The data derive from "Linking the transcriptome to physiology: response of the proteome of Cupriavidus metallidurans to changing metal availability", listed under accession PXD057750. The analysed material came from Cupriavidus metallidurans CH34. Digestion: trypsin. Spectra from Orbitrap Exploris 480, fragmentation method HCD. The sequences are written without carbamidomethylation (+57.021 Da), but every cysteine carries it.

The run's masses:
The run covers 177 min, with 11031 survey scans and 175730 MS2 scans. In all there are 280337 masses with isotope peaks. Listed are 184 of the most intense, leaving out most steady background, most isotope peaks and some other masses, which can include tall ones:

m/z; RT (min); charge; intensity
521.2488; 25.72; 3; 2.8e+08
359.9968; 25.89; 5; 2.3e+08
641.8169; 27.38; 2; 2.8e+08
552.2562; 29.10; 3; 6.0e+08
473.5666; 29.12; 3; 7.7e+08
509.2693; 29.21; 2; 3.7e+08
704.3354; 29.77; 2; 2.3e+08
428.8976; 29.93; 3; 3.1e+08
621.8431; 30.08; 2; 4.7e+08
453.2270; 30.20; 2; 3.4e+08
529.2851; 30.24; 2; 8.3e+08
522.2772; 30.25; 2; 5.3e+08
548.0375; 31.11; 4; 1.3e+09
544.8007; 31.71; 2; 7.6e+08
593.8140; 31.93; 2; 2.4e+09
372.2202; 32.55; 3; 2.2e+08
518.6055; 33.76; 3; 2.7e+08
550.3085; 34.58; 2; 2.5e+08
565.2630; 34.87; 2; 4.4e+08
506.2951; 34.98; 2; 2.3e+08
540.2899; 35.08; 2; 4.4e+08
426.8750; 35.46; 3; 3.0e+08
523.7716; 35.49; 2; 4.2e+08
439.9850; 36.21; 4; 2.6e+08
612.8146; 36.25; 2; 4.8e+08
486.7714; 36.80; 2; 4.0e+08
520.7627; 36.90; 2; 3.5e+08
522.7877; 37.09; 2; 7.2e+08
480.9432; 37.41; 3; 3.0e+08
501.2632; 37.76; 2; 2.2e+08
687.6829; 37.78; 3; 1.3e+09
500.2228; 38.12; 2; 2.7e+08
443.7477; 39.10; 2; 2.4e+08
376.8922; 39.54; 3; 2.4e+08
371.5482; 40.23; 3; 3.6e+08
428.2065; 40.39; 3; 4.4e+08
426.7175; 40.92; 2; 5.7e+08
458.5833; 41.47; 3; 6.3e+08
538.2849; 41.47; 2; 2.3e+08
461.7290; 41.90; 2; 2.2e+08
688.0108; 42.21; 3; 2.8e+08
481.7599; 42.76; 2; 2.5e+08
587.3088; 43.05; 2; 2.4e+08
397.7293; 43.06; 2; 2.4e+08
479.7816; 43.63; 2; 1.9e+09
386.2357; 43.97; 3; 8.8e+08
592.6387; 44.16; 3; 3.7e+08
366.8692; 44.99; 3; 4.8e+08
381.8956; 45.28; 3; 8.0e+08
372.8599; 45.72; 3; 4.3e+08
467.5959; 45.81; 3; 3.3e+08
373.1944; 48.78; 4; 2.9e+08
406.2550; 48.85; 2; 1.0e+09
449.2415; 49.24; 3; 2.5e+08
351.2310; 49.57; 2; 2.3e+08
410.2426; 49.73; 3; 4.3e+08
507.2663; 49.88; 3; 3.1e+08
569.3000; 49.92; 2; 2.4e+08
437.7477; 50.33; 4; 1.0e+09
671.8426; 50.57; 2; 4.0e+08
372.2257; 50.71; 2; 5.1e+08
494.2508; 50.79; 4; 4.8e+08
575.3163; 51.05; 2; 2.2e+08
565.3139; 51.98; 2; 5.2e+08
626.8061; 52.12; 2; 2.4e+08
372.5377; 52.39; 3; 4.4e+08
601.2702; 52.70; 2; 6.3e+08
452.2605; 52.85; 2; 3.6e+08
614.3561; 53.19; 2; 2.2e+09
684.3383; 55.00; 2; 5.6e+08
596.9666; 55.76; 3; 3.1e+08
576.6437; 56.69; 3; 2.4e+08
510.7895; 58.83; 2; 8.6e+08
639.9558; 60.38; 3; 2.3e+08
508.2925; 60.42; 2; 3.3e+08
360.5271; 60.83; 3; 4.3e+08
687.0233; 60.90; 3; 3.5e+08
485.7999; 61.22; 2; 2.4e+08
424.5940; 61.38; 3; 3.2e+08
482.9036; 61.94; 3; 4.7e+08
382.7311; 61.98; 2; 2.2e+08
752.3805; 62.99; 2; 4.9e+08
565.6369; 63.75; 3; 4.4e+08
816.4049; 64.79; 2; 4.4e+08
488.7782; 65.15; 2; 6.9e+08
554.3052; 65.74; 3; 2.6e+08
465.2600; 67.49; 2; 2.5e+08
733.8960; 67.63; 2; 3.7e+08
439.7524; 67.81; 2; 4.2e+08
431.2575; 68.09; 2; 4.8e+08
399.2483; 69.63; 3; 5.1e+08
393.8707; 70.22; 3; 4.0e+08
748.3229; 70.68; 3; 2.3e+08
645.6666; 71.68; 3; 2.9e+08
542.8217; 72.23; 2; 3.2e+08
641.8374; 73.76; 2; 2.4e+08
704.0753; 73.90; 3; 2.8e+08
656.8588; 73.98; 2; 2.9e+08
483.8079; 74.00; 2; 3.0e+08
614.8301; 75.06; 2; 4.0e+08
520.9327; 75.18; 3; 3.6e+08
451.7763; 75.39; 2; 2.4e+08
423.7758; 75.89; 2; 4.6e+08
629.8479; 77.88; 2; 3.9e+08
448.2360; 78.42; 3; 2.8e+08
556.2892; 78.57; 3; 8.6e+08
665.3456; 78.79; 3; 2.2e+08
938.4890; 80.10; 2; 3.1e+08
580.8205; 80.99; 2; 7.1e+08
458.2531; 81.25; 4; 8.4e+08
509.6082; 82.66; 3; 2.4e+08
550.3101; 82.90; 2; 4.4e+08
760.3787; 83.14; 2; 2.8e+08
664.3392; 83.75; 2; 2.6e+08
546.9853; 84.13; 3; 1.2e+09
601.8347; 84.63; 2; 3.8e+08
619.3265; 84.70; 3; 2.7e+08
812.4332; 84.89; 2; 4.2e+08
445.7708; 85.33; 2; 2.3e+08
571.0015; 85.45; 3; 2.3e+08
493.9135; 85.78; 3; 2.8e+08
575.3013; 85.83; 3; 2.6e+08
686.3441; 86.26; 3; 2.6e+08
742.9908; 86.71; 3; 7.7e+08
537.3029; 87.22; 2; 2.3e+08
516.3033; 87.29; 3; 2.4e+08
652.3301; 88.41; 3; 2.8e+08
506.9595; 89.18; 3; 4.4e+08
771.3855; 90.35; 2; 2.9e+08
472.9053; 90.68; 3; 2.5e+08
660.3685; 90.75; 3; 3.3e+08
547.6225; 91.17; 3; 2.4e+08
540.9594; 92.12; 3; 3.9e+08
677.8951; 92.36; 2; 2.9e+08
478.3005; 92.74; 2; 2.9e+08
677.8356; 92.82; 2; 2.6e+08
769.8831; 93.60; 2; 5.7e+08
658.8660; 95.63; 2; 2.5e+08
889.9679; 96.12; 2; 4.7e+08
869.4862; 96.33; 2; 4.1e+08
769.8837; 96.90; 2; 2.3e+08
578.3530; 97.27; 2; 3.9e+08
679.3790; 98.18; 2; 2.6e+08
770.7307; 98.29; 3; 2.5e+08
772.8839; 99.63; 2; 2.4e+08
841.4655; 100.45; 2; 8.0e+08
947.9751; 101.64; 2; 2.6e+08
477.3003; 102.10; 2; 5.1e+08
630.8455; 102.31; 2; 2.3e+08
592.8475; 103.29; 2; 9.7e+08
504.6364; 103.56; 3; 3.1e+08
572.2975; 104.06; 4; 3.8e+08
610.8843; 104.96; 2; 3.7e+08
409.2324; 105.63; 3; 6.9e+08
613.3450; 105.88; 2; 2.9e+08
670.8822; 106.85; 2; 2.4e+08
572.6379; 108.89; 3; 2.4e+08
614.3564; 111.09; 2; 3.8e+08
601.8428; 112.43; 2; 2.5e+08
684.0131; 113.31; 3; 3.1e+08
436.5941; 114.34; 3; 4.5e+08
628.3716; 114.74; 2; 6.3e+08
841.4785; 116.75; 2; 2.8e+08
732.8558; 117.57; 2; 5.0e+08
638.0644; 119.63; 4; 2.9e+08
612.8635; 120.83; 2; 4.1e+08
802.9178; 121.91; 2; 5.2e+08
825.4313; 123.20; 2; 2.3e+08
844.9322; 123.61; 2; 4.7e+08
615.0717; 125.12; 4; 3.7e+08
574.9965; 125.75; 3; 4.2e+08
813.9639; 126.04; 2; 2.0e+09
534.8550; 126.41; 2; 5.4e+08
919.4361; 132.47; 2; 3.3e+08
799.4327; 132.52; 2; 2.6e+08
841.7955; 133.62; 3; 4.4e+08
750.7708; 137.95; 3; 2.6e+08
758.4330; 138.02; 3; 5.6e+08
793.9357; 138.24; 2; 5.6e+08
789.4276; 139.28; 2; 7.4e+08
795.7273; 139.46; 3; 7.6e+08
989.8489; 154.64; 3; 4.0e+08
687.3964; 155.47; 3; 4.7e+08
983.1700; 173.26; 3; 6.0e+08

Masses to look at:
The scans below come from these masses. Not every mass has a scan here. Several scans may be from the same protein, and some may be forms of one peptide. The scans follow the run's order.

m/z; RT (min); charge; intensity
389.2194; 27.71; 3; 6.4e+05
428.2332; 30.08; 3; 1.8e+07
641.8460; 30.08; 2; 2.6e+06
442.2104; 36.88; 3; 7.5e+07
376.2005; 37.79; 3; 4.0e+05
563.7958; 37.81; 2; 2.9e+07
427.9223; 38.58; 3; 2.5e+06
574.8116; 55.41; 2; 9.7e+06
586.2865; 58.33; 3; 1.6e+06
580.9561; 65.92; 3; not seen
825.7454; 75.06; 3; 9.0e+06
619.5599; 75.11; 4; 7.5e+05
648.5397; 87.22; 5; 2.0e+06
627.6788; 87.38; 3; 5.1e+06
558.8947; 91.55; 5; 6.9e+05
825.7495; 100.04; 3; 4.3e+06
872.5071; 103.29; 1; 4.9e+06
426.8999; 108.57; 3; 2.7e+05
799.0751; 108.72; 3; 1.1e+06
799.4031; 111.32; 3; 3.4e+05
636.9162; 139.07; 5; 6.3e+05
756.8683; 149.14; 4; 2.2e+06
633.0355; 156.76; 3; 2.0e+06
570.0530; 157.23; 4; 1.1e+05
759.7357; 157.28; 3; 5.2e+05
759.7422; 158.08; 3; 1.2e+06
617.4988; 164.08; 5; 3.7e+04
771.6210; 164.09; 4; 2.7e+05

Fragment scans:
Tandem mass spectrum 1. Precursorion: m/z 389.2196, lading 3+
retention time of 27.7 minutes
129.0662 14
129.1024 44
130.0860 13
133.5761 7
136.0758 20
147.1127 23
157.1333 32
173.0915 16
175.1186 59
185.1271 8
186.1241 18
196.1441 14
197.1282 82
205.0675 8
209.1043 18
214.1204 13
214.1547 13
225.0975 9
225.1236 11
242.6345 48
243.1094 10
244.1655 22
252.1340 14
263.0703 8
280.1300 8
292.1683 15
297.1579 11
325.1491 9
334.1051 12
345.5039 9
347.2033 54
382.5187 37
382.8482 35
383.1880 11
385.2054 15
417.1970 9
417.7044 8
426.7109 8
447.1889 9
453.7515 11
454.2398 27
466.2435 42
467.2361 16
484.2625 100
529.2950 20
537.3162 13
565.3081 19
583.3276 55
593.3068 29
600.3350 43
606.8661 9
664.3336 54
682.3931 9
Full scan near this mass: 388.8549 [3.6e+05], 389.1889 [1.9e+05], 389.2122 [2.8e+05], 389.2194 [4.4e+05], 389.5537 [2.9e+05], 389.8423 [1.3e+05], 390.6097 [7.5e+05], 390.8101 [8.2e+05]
Peptide candidates:
1. QLQNVVHATR (90%)
Source protein: Guanylate kinase (gmk, Q1LQ34)
Fragment assignments:
- 175.12: y(1)
- 214.15: a(2)
- 225.12: b(2)-NH3
- 242.63: y(4)^2
- 292.17: y(5)^2
- 347.20: y(3)
- 453.75: y(8)-H2O^2
- 454.24: y(8)-NH3^2
- 466.24: b(4)-H2O
- 467.24: y(4)-NH3
- 484.26: y(4)
- 565.31: b(5)-H2O
- 583.33: precursor^2
- 682.39: b(6)

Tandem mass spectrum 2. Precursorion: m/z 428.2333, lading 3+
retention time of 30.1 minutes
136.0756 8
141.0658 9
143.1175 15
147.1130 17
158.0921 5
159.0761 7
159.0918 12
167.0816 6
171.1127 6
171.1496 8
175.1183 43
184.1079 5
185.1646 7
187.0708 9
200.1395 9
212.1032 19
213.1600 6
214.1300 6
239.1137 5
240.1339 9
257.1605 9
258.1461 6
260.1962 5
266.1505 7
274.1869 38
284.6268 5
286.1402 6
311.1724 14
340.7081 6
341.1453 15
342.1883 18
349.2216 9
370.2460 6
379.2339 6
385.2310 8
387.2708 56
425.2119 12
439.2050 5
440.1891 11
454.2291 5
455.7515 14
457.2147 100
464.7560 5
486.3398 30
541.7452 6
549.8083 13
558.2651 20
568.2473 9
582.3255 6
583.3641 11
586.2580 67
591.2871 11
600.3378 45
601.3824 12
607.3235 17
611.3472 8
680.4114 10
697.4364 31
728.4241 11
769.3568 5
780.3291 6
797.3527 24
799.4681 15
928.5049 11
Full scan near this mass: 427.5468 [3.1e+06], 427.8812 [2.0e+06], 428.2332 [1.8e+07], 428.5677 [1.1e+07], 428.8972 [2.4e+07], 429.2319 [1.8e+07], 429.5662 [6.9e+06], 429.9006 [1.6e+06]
Peptide candidates:
1. RGQDEPNVIVR (99%)
Source protein: Guanylate kinase (gmk, Q1LQ34)
Fragment assignments:
- 158.09: y(1)-NH3
- 175.12: y(1)
- 184.11: PN-CO internal
- 185.16: VI-CO internal
- 212.10: PN internal
- 213.16: VI internal
- 214.13: b(2)
- 257.16: y(2)-NH3
- 274.19: y(2)
- 284.63: b(5)-H2O^2
- 311.17: PNV internal
- 340.71: y(6)-NH3^2
- 341.15: EPN internal
- 342.19: b(3)
- 349.22: y(6)^2
- 370.25: y(3)-NH3
- 387.27: y(3)
- 439.21: b(4)-H2O
- 440.19: b(4)-NH3
- 457.21: b(4)
- 486.34: y(4)
- 558.27: a(5)
- 568.25: b(5)-H2O
- 586.26: b(5)
- 680.41: y(6)-NH3
- 697.44: y(6)
- 769.36: a(7)
- 780.33: b(7)-NH3
- 797.35: b(7)

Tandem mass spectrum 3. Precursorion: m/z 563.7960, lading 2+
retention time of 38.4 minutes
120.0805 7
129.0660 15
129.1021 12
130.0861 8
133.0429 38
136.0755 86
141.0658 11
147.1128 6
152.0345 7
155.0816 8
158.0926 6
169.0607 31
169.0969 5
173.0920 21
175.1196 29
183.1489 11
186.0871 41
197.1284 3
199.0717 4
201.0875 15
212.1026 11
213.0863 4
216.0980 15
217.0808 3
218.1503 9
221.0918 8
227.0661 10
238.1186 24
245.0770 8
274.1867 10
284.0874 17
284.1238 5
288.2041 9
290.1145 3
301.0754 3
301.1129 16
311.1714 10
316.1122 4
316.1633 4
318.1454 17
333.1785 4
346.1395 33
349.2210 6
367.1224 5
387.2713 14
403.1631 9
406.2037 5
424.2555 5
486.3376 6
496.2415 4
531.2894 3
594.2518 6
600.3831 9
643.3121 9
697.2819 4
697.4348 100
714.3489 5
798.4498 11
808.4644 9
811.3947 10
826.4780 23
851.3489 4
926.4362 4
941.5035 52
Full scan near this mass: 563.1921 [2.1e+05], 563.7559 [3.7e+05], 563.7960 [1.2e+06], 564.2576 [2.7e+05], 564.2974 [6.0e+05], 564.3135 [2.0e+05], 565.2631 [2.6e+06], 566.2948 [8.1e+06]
Compared with scan 2, this peptide measures about 156.10 Da lighter. Shared peaks include that scan's y(1), y(2), y(3), y(4), y(6) and y(6)^2. Moved by the same mass: scan 2's b(3) to 186.09 (b(2) here), b(4) to 301.11 (b(3) here).
Peptide candidates:
1. GQDEPNVIVR (99%)
Source protein: Guanylate kinase (gmk, Q1LQ34)
Fragment assignments:
- 158.09: a(2)
- 169.06: b(2)-NH3
- 175.12: y(1)
- 186.09: b(2)
- 212.10: PN internal
- 217.08: DE-CO internal
- 227.07: DE-H2O internal
- 245.08: DE internal
- 274.19: y(2)
- 284.09: b(3)-NH3
- 301.11: b(3)
- 311.17: PNV internal
- 349.22: y(6)^2
- 387.27: y(3)
- 424.26: PNVI internal
- 486.34: y(4)
- 600.38: y(5)
- 697.43: y(6)
- 808.46: y(7)-H2O
- 826.48: y(7)
- 941.50: y(8)

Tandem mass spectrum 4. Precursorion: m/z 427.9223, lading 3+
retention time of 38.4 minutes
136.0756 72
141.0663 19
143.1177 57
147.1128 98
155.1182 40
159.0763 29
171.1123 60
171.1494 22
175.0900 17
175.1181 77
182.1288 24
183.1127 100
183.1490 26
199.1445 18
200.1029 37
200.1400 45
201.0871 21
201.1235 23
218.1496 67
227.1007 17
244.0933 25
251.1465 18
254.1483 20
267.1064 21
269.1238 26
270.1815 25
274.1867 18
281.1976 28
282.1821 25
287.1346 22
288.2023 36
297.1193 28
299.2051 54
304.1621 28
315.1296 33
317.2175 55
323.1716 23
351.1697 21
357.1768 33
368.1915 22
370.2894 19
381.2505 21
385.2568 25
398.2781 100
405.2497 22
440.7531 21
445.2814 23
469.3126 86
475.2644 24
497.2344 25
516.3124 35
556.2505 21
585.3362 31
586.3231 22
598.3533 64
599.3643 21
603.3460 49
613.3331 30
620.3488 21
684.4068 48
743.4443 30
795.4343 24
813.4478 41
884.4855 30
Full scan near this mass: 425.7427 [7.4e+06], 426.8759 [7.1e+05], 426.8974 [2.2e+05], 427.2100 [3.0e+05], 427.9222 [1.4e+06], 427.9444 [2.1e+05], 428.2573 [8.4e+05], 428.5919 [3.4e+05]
Peptide candidates: no confident match

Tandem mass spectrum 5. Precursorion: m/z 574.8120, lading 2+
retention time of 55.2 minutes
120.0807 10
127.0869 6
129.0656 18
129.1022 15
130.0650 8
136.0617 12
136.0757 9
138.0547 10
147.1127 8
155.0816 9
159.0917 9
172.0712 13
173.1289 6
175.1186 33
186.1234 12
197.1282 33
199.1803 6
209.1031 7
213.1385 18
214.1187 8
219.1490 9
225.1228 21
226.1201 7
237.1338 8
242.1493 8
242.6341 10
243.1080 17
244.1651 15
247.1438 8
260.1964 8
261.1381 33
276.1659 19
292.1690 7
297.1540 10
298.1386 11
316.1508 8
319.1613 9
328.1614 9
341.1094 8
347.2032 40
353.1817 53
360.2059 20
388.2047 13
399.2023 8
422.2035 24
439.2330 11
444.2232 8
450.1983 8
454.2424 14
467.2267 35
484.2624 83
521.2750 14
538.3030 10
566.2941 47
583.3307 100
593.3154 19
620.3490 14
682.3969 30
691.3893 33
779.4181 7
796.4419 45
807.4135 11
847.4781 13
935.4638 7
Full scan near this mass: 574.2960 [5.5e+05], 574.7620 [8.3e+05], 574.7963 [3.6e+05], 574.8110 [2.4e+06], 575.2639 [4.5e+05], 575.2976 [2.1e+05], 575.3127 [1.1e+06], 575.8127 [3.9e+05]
Compared with scan 1, the neutral mass is about 17.03 Da lighter. Recurring here: that scan's y(1), y(3), y(4) and y(5)^2.
Peptide candidates:
1. [-17.0265]-QLQNVVHATR (99%)
Source protein: Guanylate kinase (gmk, Q1LQ34)
Fragment assignments:
- 175.12: y(1)
- 186.12: NV-CO internal
- 197.13: a(2)
- 209.10: HA internal
- 214.12: NV internal
- 225.12: b(2)
- 237.13: VH internal
- 242.15: LQ internal
- 243.11: QN internal
- 276.17: y(2)
- 292.17: y(5)^2
- 347.20: y(3)
- 353.18: b(3)
- 439.23: a(4)
- 450.20: b(4)-NH3
- 454.24: y(8)-NH3^2
- 467.23: b(4)
- 484.26: y(4)
- 566.29: b(5)
- 583.33: y(5)
- 682.40: y(6)
- 779.42: y(7)-NH3
- 796.44: y(7)

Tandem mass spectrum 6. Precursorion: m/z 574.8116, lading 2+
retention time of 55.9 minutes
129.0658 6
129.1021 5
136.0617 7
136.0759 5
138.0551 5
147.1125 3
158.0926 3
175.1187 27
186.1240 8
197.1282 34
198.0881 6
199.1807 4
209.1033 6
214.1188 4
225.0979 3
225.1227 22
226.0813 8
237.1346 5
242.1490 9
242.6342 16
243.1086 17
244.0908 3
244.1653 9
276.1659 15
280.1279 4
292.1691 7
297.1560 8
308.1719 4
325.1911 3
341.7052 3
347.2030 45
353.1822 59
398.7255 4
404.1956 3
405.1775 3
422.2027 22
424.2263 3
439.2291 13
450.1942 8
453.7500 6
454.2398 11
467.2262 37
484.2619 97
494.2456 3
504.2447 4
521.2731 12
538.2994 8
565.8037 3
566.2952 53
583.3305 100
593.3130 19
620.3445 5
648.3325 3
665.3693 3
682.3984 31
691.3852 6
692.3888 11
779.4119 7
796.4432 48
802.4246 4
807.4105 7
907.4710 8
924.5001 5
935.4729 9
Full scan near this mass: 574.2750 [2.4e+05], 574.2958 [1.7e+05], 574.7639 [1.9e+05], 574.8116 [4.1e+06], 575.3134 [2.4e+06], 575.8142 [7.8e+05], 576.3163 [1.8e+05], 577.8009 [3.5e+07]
Same precursor as scan 5. The peaks in common include that scan's y(1), y(2), y(3), y(4), y(5), y(5)^2, y(6) and y(7).
Peptide candidates:
1. [-17.0265]-QLQNVVHATR (99%)
Source protein: Guanylate kinase (gmk, Q1LQ34)
Fragment assignments:
- 158.09: y(1)-NH3
- 175.12: y(1)
- 186.12: NV-CO internal
- 197.13: a(2)
- 209.10: HA internal
- 214.12: NV internal
- 225.12: b(2)
- 237.13: VH internal
- 242.15: LQ internal
- 243.11: QN internal
- 276.17: y(2)
- 292.17: y(5)^2
- 308.17: VHA internal
- 325.19: a(3)
- 341.71: y(6)^2
- 347.20: y(3)
- 353.18: b(3)
- 398.73: y(7)^2
- 439.23: a(4)
- 450.19: b(4)-NH3
- 453.75: y(8)-H2O^2
- 454.24: y(8)-NH3^2
- 467.23: b(4)
- 484.26: y(4)
- 538.30: a(5)
- 565.80: precursor-H2O^2
- 566.30: b(5)
- 583.33: y(5)
- 648.33: b(6)-NH3
- 665.37: b(6)
- 682.40: y(6)
- 779.41: y(7)-NH3
- 796.44: y(7)
- 802.42: b(7)
- 907.47: y(8)-NH3
- 924.50: y(8)

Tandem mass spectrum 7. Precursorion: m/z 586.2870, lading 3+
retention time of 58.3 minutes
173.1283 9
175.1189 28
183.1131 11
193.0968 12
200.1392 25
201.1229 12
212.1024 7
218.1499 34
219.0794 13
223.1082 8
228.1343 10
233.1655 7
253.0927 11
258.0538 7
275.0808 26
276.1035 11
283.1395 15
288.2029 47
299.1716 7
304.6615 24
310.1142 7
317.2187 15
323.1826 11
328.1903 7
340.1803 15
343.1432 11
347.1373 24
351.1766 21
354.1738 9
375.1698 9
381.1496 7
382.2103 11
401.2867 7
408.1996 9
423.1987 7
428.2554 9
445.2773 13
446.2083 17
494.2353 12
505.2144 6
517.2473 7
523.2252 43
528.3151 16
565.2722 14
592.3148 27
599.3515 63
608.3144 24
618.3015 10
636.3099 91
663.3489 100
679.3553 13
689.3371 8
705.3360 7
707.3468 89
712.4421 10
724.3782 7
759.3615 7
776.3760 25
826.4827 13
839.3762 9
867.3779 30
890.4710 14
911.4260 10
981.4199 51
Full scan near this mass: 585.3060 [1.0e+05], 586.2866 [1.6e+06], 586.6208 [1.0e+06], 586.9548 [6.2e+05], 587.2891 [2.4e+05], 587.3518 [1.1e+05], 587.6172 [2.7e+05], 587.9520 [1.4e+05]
Peptide candidates:
1. AAAHGDLACNIAM[+15.9949]QVAK (99%)
Source protein: Arginine--tRNA ligase (argS, Q1LS94)
Fragment assignments:
- 200.14: y(2)-H2O
- 201.12: y(2)-NH3
- 218.15: y(2)
- 219.08: AM[+15.9949] internal
- 228.13: NI internal
- 275.08: CN internal
- 276.10: M[+15.9949]Q internal
- 299.17: NIA internal
- 310.11: HGD internal
- 317.22: y(3)
- 323.18: a(4)
- 347.14: AM[+15.9949]Q internal
- 351.18: b(4)
- 354.17: b(8)^2
- 375.17: M[+15.9949]QV internal
- 381.15: AHGD internal
- 408.20: b(5)
- 423.20: HGDL internal
- 445.28: y(4)
- 446.21: NIAM[+15.9949] internal
- 505.21: b(6)-H2O
- 517.25: y(9)-NH3^2
- 523.23: b(6)
- 528.32: y(5)-CH4SO
- 592.31: y(5)
- 599.35: y(6)-CH4SO
- 608.31: a(7)
- 618.30: b(7)-H2O
- 636.31: b(7)
- 663.35: y(6)
- 679.36: a(8)
- 689.34: b(8)-H2O
- 707.35: b(8)
- 826.48: y(8)-CH4SO
- 867.38: b(9)
- 890.47: y(8)
- 981.42: b(10)

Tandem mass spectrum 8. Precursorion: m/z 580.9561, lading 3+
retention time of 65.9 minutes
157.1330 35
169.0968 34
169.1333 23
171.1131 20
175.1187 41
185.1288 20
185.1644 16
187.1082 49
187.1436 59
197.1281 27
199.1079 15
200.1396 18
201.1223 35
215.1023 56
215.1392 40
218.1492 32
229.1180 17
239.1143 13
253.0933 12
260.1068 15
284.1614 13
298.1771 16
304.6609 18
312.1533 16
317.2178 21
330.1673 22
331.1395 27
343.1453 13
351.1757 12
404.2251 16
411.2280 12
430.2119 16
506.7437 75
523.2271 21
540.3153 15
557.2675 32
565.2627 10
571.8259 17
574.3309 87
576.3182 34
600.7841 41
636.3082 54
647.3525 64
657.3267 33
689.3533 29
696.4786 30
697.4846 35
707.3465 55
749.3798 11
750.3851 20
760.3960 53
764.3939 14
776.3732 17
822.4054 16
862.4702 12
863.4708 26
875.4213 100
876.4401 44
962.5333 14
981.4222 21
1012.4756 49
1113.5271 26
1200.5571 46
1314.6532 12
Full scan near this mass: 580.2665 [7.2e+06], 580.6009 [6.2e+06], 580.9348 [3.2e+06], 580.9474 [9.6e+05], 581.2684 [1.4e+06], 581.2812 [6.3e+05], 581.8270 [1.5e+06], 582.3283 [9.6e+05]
Compared with scan 7, this peptide measures about 15.99 Da lighter. The peaks in common include scan 7's b(4), b(6), b(7), b(8), b(10), y(2) and y(3). Shifted by that mass: that scan's y(5) to 576.32, y(6) to 647.35.
Peptide candidates:
1. AAAHGDLACNIAMQVAK (99%)
Source protein: Arginine--tRNA ligase (argS, Q1LS94)
Fragment assignments:
- 200.14: y(2)-H2O
- 201.12: y(2)-NH3
- 218.15: y(2)
- 317.22: y(3)
- 351.18: b(4)
- 523.23: b(6)
- 576.32: y(5)
- 636.31: b(7)
- 647.35: y(6)
- 707.35: b(8)
- 981.42: b(10)

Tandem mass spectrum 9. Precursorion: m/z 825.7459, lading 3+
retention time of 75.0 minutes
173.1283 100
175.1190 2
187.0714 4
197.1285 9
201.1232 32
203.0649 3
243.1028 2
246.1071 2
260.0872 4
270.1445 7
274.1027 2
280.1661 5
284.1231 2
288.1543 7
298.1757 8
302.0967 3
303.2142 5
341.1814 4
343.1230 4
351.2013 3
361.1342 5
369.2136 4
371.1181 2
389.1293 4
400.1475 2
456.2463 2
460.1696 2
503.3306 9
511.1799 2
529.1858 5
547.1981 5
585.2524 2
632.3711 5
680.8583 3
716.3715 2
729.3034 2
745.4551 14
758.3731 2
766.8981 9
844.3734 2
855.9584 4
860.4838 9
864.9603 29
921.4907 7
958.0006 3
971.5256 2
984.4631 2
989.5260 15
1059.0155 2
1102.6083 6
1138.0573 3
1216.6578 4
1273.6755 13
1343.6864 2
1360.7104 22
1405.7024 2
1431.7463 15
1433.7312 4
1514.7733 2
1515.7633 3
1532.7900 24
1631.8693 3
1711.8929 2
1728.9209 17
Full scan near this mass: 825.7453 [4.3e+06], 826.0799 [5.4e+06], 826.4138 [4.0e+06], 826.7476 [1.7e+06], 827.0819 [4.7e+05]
Peptide candidates:
1. TVSASDGEPVTASGNIEDLESIRK (99%)
Source protein: Arginine--tRNA ligase (argS, Q1LS94)
Fragment assignments:
- 173.13: a(2)
- 187.07: GE internal
- 197.13: PV internal
- 201.12: b(2)
- 203.06: SD internal
- 246.11: SAS internal
- 260.09: SDG internal
- 270.14: b(3)-H2O
- 274.10: ASD internal
- 280.17: PVT-H2O internal
- 284.12: GEP internal
- 288.15: b(3)
- 298.18: PVT internal
- 302.10: DGE internal
- 303.21: y(2)
- 341.18: b(4)-H2O
- 361.13: SASD internal
- 369.21: PVTA internal
- 389.13: SDGE internal
- 456.25: PVTAS internal
- 503.33: y(4)
- 632.37: y(5)
- 680.86: y(12)^2
- 716.37: y(13)^2
- 729.30: b(8)-H2O
- 745.46: y(6)
- 766.90: y(14)^2
- 844.37: b(9)
- 855.96: y(16)-H2O^2
- 860.48: y(7)
- 864.96: y(16)^2
- 958.00: y(18)^2
- 971.53: y(8)-H2O
- 989.53: y(8)
- 1059.02: y(20)^2
- 1102.61: y(9)
- 1138.06: y(22)^2
- 1216.66: y(10)
- 1273.68: y(11)
- 1343.69: y(12)-NH3
- 1360.71: y(12)
- 1431.75: y(13)
- 1514.77: y(14)-H2O
- 1515.76: y(14)-NH3
- 1532.79: y(14)
- 1631.87: y(15)
- 1711.89: y(16)-NH3
- 1728.92: y(16)

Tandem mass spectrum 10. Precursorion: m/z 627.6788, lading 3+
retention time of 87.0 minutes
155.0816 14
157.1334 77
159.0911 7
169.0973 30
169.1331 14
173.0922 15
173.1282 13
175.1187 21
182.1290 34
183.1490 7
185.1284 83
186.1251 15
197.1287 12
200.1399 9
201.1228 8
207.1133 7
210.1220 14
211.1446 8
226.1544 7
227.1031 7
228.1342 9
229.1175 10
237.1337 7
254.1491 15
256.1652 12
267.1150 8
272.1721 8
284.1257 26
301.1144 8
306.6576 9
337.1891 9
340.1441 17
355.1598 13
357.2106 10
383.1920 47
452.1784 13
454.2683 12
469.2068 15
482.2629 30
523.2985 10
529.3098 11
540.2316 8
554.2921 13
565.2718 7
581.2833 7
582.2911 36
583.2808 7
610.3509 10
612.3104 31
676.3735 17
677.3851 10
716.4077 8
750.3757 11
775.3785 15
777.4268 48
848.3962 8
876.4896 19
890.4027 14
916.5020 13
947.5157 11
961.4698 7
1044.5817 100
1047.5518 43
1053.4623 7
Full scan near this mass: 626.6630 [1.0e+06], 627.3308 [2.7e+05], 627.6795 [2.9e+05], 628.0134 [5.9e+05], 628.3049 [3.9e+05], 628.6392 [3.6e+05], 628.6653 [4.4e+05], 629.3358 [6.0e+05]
Peptide candidates:
1. ALAPADANLPAVTFERPK (90%)
Source protein: Arginine--tRNA ligase (argS, Q1LS94)
Fragment assignments:
- 157.13: a(2)
- 185.13: b(2)
- 226.15: y(2)-H2O
- 256.17: b(3)
- 284.13: PAD internal
- 301.11: DAN internal
- 355.16: APAD internal
- 469.21: PADAN internal
- 529.31: y(4)
- 582.29: PADANL internal
- 676.37: y(5)
- 777.43: y(6)
- 876.49: y(7)
- 916.50: b(10)-H2O
- 947.52: y(8)
- 1044.58: y(9)

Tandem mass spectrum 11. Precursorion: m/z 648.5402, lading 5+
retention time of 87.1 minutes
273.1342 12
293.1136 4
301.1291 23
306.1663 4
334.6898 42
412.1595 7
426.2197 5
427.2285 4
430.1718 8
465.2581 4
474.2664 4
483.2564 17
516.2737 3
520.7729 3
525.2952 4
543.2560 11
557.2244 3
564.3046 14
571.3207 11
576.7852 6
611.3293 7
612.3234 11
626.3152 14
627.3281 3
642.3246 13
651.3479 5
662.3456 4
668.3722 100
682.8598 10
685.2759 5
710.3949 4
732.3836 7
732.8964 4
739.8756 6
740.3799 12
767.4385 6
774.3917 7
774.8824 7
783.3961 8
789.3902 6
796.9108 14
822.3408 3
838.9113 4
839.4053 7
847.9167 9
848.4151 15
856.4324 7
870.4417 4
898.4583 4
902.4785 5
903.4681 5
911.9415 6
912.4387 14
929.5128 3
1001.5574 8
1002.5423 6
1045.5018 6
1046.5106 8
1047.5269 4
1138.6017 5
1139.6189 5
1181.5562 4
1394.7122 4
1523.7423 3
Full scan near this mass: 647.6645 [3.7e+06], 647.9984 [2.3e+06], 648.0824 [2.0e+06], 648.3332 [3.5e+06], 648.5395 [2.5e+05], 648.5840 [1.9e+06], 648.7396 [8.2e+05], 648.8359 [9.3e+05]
Peptide candidates:
1. YGARPVGEHGQVLVEFVSANPTGPLHVGHGR selected as M+1 (90%)
Source protein: Arginine--tRNA ligase (argS, Q1LS94)
Fragment assignments:
- 426.22: y(4)
- 465.26: y(9)^2
- 525.30: y(5)
- 564.30: y(11)^2
- 576.79: b(11)^2
- 612.32: y(12)-H2O^2
- 626.32: b(12)^2
- 627.33: b(6)-NH3
- 662.35: y(6)
- 682.86: b(13)^2
- 732.38: b(14)^2
- 789.39: b(23)^3
- 796.91: b(15)^2
- 870.44: b(16)^2
- 898.46: y(26)^3
- 929.51: y(9)
- 1047.53: b(20)-NH3^2
- 1523.74: b(30)-NH3^2

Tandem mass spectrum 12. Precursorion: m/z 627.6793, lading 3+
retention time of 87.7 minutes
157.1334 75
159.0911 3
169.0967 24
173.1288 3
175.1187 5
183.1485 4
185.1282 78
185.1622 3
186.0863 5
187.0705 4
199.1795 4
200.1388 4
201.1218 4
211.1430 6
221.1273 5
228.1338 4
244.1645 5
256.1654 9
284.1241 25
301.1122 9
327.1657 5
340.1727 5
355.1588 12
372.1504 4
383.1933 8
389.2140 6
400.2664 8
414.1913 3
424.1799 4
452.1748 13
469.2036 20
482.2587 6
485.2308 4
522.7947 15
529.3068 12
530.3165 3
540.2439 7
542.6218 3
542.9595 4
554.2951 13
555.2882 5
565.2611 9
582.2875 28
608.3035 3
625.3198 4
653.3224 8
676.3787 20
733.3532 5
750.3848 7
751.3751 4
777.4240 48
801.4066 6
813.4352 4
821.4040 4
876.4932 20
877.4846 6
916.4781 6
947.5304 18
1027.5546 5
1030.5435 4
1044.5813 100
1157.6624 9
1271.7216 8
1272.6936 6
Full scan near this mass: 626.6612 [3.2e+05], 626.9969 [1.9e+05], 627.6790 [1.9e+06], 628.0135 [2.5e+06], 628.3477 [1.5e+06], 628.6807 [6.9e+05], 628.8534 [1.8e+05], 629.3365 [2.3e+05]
The same precursor as scan 10. Recurring here: scan 10's b(2), b(3), y(4), y(5), y(6), y(7), y(8) and y(9).
Peptide candidates:
1. ALAPADANLPAVTFERPK (99%)
Source protein: Arginine--tRNA ligase (argS, Q1LS94)
Fragment assignments:
- 157.13: a(2)
- 169.10: AP internal
- 173.13: VT-CO internal
- 183.15: LP-CO internal
- 185.13: b(2)
- 186.09: AN internal
- 187.07: AD internal
- 200.14: NL-CO internal
- 201.12: VT internal
- 211.14: LP internal
- 228.13: NL internal
- 244.16: y(2)
- 256.17: b(3)
- 284.12: PAD internal
- 301.11: DAN internal
- 355.16: APAD internal
- 372.15: ADAN internal
- 389.21: y(6)^2
- 400.27: y(3)
- 469.20: PADAN internal
- 522.79: y(9)^2
- 529.31: y(4)
- 542.62: y(15)^3
- 542.96: y(15)^3 13C
- 582.29: PADANL internal
- 676.38: y(5)
- 777.42: y(6)
- 813.44: y(15)^2
- 876.49: y(7)
- 947.53: y(8)
- 1027.55: y(9)-NH3
- 1044.58: y(9)
- 1157.66: y(10)

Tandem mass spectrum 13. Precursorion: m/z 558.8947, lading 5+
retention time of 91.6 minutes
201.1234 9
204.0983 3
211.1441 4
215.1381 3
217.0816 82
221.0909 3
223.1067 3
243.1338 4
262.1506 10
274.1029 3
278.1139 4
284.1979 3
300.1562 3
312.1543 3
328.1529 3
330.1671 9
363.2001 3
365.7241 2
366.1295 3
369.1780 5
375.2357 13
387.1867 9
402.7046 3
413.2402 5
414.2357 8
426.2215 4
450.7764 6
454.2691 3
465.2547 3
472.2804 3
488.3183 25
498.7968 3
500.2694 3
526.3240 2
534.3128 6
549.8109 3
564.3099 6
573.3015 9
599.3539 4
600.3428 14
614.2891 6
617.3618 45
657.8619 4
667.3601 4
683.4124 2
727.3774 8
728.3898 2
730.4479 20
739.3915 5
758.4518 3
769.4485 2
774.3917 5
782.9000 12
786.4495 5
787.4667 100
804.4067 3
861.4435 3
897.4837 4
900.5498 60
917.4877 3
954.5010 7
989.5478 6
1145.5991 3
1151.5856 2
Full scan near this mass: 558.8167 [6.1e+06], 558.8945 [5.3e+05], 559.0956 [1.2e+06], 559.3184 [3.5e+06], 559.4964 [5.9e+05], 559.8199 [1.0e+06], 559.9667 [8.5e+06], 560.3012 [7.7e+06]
Peptide candidates:
1. PVGEHGQVLVEFVSANPTGPLHVGHGR (50%)
Source protein: Arginine--tRNA ligase (argS, Q1LS94), if the peptide is right
Fragment assignments:
- 402.70: b(8)^2
- 426.22: y(4)
- 465.25: y(9)^2
- 500.27: y(15)^3
- 564.31: y(11)^2
- 573.30: b(11)^2
- 804.41: b(8)
- 917.49: b(9)
- 1145.60: b(11)

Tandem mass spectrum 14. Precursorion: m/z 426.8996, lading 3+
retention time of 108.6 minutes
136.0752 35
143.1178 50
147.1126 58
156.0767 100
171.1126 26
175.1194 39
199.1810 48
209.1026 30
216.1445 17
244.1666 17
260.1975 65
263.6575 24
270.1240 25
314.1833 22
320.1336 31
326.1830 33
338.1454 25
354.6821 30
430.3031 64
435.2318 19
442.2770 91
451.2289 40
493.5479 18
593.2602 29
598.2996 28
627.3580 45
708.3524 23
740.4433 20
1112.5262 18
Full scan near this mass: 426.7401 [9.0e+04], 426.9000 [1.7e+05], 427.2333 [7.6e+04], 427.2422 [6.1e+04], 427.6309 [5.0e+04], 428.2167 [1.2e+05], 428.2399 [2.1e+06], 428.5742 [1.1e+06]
Peptide candidates:
1. HAELFIELGIH (95%)
Source protein: Guanylate kinase (gmk, Q1LQ34)
Fragment assignments:
- 156.08: y(1)
- 209.10: b(2)
- 320.13: b(3)-H2O
- 326.18: y(3)
- 338.15: b(3)
- 451.23: b(4)
- 598.30: b(5)

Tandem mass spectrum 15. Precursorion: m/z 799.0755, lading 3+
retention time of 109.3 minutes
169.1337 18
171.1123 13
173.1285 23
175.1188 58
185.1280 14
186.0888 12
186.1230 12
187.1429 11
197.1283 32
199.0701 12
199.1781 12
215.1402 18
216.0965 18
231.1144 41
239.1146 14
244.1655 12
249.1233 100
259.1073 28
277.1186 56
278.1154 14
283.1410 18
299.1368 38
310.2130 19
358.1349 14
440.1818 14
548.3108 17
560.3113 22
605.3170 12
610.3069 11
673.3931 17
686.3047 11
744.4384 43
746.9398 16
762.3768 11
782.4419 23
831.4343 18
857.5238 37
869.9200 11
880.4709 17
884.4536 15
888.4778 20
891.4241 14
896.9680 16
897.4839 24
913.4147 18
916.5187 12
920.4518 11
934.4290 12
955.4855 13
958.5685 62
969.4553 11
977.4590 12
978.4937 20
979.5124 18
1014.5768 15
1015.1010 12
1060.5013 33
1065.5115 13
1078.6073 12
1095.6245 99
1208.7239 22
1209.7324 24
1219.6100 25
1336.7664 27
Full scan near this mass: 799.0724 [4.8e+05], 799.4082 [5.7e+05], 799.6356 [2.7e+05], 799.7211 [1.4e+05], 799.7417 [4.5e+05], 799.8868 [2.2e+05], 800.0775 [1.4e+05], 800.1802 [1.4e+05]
Peptide candidates:
1. EFYYNDAGVQIHTLAISVQAR (99%)
Source protein: Arginine--tRNA ligase (argS, Q1LS94)
Fragment assignments:
- 175.12: y(1)
- 185.13: LA internal
- 187.14: TL-CO internal
- 197.13: TL-H2O internal
- 215.14: TL internal
- 239.11: HT internal
- 249.12: a(2)
- 259.11: b(2)-H2O
- 277.12: b(2)
- 278.12: YN internal
- 358.13: NDAG internal
- 440.18: b(3)
- 548.31: y(10)^2
- 560.31: y(5)
- 673.39: y(6)
- 744.44: y(7)
- 746.94: y(14)^2
- 782.44: y(15)^2
- 857.52: y(8)
- 888.48: y(17)-NH3^2
- 958.57: y(9)
- 1078.61: y(10)-NH3
- 1095.62: y(10)
- 1208.72: y(11)
- 1209.73: y(11) 13C
- 1336.77: y(12)

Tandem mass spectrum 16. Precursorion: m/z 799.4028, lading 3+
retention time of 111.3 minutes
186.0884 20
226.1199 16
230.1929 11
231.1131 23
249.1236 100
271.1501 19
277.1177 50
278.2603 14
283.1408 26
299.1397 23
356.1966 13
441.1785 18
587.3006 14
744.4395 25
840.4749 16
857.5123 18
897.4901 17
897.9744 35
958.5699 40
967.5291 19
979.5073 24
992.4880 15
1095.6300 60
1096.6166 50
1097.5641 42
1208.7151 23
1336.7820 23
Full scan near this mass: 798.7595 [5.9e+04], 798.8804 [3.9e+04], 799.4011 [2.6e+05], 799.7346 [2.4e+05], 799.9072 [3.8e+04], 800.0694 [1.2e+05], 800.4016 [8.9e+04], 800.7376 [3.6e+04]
Compared with scan 15, the neutral mass is about 0.98 Da heavier. Recurring here: scan 15's b(2), y(7), y(8), y(9), y(10), y(11) and y(12).
Peptide candidates:
1. EFYYN[+0.9840]DAGVQIHTLAISVQAR (75%)
2. EFYYNDAGVQ[+0.9840]IHTLAISVQAR (10%)
Source protein: Arginine--tRNA ligase (argS, Q1LS94)
Fragment assignments for the first candidate:
- 249.12: a(2)
- 277.12: b(2)
- 356.20: AGVQ internal
- 744.44: y(7)
- 857.51: y(8)
- 897.49: y(17)^2
- 958.57: y(9)
- 1095.63: y(10)
- 1208.72: y(11)
- 1336.78: y(12)

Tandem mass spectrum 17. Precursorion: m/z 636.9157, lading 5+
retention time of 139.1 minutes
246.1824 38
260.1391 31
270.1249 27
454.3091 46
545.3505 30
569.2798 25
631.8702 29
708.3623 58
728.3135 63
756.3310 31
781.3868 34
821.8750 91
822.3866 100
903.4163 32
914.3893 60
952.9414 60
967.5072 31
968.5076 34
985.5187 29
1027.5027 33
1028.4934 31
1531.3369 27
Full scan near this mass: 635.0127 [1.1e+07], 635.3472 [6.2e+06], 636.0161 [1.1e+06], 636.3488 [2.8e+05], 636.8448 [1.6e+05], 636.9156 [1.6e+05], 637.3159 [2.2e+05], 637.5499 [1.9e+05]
Peptide candidates:
1. RLLAAGSEMSHASESDYVIINEVFDDALK (60%)
Source protein: Guanylate kinase (gmk, Q1LQ34), if the peptide is right
Fragment assignments:
- 454.31: b(4)
- 708.36: y(6)
- 821.88: b(16)^2
- 903.42: b(17)^2
- 952.94: b(18)^2

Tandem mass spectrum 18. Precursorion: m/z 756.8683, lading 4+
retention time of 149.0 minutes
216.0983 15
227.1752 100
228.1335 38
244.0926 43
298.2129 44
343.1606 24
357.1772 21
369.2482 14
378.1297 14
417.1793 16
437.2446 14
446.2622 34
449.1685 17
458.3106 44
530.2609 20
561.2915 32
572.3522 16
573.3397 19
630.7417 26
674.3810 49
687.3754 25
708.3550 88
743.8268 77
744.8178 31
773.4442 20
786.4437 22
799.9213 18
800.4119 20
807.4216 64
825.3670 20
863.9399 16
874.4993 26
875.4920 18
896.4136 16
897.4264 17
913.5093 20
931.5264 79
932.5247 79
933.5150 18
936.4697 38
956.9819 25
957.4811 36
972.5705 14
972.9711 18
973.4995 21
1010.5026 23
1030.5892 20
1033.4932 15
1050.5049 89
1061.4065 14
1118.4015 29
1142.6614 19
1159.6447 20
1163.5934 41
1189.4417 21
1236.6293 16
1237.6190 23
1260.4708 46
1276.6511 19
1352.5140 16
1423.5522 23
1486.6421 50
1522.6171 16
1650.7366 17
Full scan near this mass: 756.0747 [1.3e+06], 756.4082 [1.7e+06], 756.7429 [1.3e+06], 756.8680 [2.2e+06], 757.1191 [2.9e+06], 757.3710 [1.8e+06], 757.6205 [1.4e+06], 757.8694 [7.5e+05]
Peptide candidates:
1. LLAAGSEMSHASESDYVIINEVFDDALK (90%)
Source protein: Guanylate kinase (gmk, Q1LQ34)
Fragment assignments:
- 216.10: AGS internal
- 227.18: b(2)
- 298.21: b(3)
- 343.16: NEV internal
- 357.18: INE internal
- 369.25: b(4)
- 378.13: FDD internal
- 446.26: y(4)
- 449.17: FDDA internal
- 561.29: y(5)
- 708.36: y(6)
- 743.83: b(15)^2
- 807.42: y(7)
- 825.37: b(16)^2
- 936.47: y(8)
- 1033.49: y(9)-NH3
- 1050.50: y(9)
- 1163.59: y(10)
- 1486.64: b(15)

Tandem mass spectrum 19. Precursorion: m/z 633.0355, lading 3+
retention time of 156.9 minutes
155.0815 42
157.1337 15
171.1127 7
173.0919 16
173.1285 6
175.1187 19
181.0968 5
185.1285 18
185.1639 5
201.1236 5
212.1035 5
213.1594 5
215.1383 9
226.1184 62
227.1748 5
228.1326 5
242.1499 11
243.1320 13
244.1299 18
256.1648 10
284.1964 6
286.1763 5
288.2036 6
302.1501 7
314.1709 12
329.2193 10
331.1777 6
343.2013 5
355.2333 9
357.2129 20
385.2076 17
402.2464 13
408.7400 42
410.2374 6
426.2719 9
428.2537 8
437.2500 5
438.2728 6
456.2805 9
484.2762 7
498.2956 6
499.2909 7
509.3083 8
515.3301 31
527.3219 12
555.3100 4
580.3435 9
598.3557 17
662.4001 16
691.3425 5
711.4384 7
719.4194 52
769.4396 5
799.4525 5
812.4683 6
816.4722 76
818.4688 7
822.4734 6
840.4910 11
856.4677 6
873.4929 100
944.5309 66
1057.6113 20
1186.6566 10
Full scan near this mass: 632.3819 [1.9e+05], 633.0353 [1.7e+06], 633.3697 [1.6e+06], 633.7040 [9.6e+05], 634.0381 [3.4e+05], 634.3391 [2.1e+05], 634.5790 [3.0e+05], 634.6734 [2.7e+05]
Peptide candidates:
1. ATALVAALEIAGPGFINLR (99%)
Source protein: Arginine--tRNA ligase (argS, Q1LS94)
Fragment assignments:
- 155.08: b(2)-H2O
- 157.13: AL-CO internal
- 171.11: VA internal
- 173.09: b(2)
- 175.12: y(1)
- 185.13: AL internal
- 185.16: LV-CO internal
- 212.10: GPG internal
- 213.16: LV internal
- 215.14: LE-CO internal
- 226.12: b(3)-H2O
- 228.13: IN internal
- 242.15: VAA internal
- 243.13: LE internal
- 244.13: b(3)
- 256.16: AAL internal
- 284.20: ALV internal
- 286.18: TAL internal
- 288.20: y(2)
- 302.15: PGF internal
- 314.17: ALE internal
- 329.22: a(4)
- 355.23: ALVA internal
- 357.21: b(4)
- 385.21: AALE internal
- 402.25: y(3)
- 408.74: y(7)^2
- 437.25: y(8)^2
- 438.27: b(5)-H2O
- 456.28: b(5)
- 509.31: b(6)-H2O
- 515.33: y(4)
- 527.32: b(6)
- 580.34: b(7)-H2O
- 598.36: b(7)
- 662.40: y(5)
- 711.44: b(8)
- 719.42: y(6)
- 799.45: y(7)-NH3
- 816.47: y(7)
- 822.47: b(9)-H2O
- 856.47: y(8)-NH3
- 873.49: y(8)
- 944.53: y(9)
- 1057.61: y(10)
- 1186.66: y(11)

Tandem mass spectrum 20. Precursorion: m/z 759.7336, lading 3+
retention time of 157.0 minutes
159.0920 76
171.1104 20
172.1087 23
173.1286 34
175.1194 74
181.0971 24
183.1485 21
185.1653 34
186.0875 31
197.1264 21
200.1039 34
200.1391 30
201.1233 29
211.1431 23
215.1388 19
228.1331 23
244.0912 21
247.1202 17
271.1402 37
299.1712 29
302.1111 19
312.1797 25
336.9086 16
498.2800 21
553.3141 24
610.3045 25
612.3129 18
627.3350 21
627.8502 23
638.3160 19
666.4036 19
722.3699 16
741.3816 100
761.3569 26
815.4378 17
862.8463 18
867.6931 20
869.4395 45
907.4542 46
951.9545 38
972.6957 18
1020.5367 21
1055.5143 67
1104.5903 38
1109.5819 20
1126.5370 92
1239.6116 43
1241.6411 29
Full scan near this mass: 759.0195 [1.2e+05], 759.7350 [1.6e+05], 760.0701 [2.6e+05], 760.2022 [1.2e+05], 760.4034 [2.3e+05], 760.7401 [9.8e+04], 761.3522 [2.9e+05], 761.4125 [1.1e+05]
Peptide candidates:
1. QAALGDALANLLAWQGWSVHR (90%)
Source protein: Arginine--tRNA ligase (argS, Q1LS94)
Fragment assignments:
- 159.09: Imm-W
- 172.11: a(2)
- 175.12: y(1)
- 186.09: AN internal
- 200.10: b(2)
- 200.14: NL-CO internal
- 228.13: NL internal
- 244.09: GDA internal
- 271.14: b(3)
- 299.17: LAN internal
- 312.18: y(2)
- 498.28: y(4)
- 741.38: y(6)
- 869.44: y(7)
- 1055.51: y(8)

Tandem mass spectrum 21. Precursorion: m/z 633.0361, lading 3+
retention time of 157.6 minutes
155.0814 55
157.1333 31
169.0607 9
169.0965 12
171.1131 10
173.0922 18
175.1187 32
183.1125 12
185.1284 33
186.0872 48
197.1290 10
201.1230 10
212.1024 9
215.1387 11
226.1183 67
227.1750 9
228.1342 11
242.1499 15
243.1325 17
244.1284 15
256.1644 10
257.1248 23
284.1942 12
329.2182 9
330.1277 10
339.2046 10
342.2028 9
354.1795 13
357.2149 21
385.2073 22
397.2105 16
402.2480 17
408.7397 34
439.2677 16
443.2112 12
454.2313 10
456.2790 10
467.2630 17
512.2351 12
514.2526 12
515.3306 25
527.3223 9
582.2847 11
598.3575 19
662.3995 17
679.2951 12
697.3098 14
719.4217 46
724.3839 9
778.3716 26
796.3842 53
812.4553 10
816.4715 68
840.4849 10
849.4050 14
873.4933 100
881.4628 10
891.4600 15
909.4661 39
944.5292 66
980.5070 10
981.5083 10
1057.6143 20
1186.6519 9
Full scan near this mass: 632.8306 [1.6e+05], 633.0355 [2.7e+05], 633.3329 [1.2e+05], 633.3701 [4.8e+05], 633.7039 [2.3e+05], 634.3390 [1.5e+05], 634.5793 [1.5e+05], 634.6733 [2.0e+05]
Same precursor as scan 19. The peaks in common include scan 19's y(5), y(6), y(7), y(7)^2, y(8), y(9), y(10) and y(11).
Peptide candidates:
1. ATALVAALEIAGPGFINLR (99%)
Source protein: Arginine--tRNA ligase (argS, Q1LS94)
Fragment assignments:
- 155.08: b(2)-H2O
- 157.13: AL-CO internal
- 171.11: VA internal
- 173.09: b(2)
- 175.12: y(1)
- 185.13: AL internal
- 212.10: GPG internal
- 215.14: LE-CO internal
- 226.12: b(3)-H2O
- 228.13: IN internal
- 242.15: VAA internal
- 243.13: LE internal
- 244.13: b(3)
- 256.16: AAL internal
- 284.19: ALV internal
- 329.22: a(4)
- 339.20: b(4)-H2O
- 357.21: b(4)
- 385.21: AALE internal
- 402.25: y(3)
- 408.74: y(7)^2
- 456.28: b(5)
- 515.33: y(4)
- 527.32: b(6)
- 598.36: b(7)
- 662.40: y(5)
- 719.42: y(6)
- 816.47: y(7)
- 840.48: b(9)
- 873.49: y(8)
- 944.53: y(9)
- 1057.61: y(10)
- 1186.65: y(11)

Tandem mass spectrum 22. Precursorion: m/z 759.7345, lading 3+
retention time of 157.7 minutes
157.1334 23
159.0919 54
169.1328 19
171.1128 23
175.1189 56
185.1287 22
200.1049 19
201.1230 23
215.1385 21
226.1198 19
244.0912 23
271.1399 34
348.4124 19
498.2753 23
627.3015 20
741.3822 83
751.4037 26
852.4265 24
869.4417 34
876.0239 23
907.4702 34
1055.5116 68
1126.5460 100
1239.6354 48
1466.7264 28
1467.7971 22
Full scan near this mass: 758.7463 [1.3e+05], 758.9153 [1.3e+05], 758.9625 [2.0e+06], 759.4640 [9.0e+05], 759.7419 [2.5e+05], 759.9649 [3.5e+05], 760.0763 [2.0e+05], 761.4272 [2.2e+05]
The same precursor as scan 20. Shared peaks include that scan's b(2), b(3), y(1), y(4), y(6), y(7) and y(8).
Peptide candidates:
1. QAALGDALANLLAWQGWSVHR (99%)
Source protein: Arginine--tRNA ligase (argS, Q1LS94)
Fragment assignments:
- 157.13: AL-CO internal
- 159.09: Imm-W
- 171.11: LG internal
- 175.12: y(1)
- 185.13: AL internal
- 200.10: b(2)
- 244.09: GDA internal
- 271.14: b(3)
- 498.28: y(4)
- 627.30: b(7)
- 741.38: y(6)
- 852.43: y(7)-NH3
- 869.44: y(7)
- 907.47: b(10)-H2O
- 1055.51: y(8)
- 1126.55: y(9)
- 1239.64: y(10)

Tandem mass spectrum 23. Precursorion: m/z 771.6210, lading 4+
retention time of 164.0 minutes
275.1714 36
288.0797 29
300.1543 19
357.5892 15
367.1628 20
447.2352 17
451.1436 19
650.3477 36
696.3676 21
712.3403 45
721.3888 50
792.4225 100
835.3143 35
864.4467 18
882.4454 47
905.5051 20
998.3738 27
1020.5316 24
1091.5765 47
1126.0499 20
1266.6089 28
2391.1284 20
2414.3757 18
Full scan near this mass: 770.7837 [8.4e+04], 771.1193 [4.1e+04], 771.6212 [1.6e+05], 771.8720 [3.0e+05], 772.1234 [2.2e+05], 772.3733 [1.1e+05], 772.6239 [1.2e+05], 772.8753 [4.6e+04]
Peptide candidates:
1. GLKPGDAGWPESAYN[+0.9840]GDYIADIAADFLAGK (90%)
Source protein: Arginine--tRNA ligase (argS, Q1LS94)
Fragment assignments:
- 275.17: y(3)
- 288.08: N[+0.9840]GD internal
- 300.15: IAD internal
- 451.14: YN[+0.9840]GD internal
- 650.35: y(6)
- 696.37: b(8)
- 721.39: y(7)
- 792.42: y(8)
- 864.45: b(9)-H2O
- 882.45: b(9)
- 905.51: y(9)
- 1020.53: y(10)
- 1091.58: y(11)
- 1266.61: b(13)

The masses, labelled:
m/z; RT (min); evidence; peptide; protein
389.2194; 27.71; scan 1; QLQNVVHATR; gmk
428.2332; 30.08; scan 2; RGQDEPNVIVR; gmk
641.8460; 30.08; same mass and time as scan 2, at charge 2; RGQDEPNVIVR; gmk
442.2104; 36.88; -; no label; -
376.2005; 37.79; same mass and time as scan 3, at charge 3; GQDEPNVIVR; gmk
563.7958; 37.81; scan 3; GQDEPNVIVR; gmk
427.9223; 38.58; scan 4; no label; -
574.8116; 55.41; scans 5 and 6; [-17.0265]-QLQNVVHATR; gmk
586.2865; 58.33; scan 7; AAAHGDLACNIAM[+15.9949]QVAK; argS
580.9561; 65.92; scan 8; AAAHGDLACNIAMQVAK; argS
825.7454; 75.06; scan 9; TVSASDGEPVTASGNIEDLESIRK; argS
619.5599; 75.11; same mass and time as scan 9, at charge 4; TVSASDGEPVTASGNIEDLESIRK; argS
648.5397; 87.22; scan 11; YGARPVGEHGQVLVEFVSANPTGPLHVGHGR selected as M+1; argS
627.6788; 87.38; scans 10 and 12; ALAPADANLPAVTFERPK; argS
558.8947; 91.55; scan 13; PVGEHGQVLVEFVSANPTGPLHVGHGR (uncertain); argS, if the peptide is right
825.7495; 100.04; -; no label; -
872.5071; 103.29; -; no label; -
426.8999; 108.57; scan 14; HAELFIELGIH; gmk
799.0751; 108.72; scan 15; EFYYNDAGVQIHTLAISVQAR; argS
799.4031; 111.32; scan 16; EFYYN[+0.9840]DAGVQIHTLAISVQAR (uncertain); argS
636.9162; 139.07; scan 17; RLLAAGSEMSHASESDYVIINEVFDDALK (uncertain); gmk, if the peptide is right
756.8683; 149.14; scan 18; LLAAGSEMSHASESDYVIINEVFDDALK; gmk
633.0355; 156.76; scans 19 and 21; ATALVAALEIAGPGFINLR; argS
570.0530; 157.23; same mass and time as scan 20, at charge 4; QAALGDALANLLAWQGWSVHR; argS
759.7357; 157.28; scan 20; QAALGDALANLLAWQGWSVHR; argS
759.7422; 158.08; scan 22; QAALGDALANLLAWQGWSVHR; argS
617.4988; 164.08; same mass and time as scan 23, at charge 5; GLKPGDAGWPESAYN[+0.9840]GDYIADIAADFLAGK; argS
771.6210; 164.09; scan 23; GLKPGDAGWPESAYN[+0.9840]GDYIADIAADFLAGK; argS

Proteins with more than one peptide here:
- Scans 1, 2, 3, 5, 6, 14 and 18: 5 peptides of Guanylate kinase (gmk, Q1LQ34). These scans cover residues 147-157, 159-196 and 206-216 of its 216 residues. Scan 17 may belong here too.
- Scans 7, 8, 9, 10, 11, 12, 15, 16, 19, 20, 21, 22 and 23: 8 peptides of Arginine--tRNA ligase (argS, Q1LS94). These scans cover residues 19-53, 76-94, 114-186 and 189-242 of its 602 residues. Scan 13 may belong here too.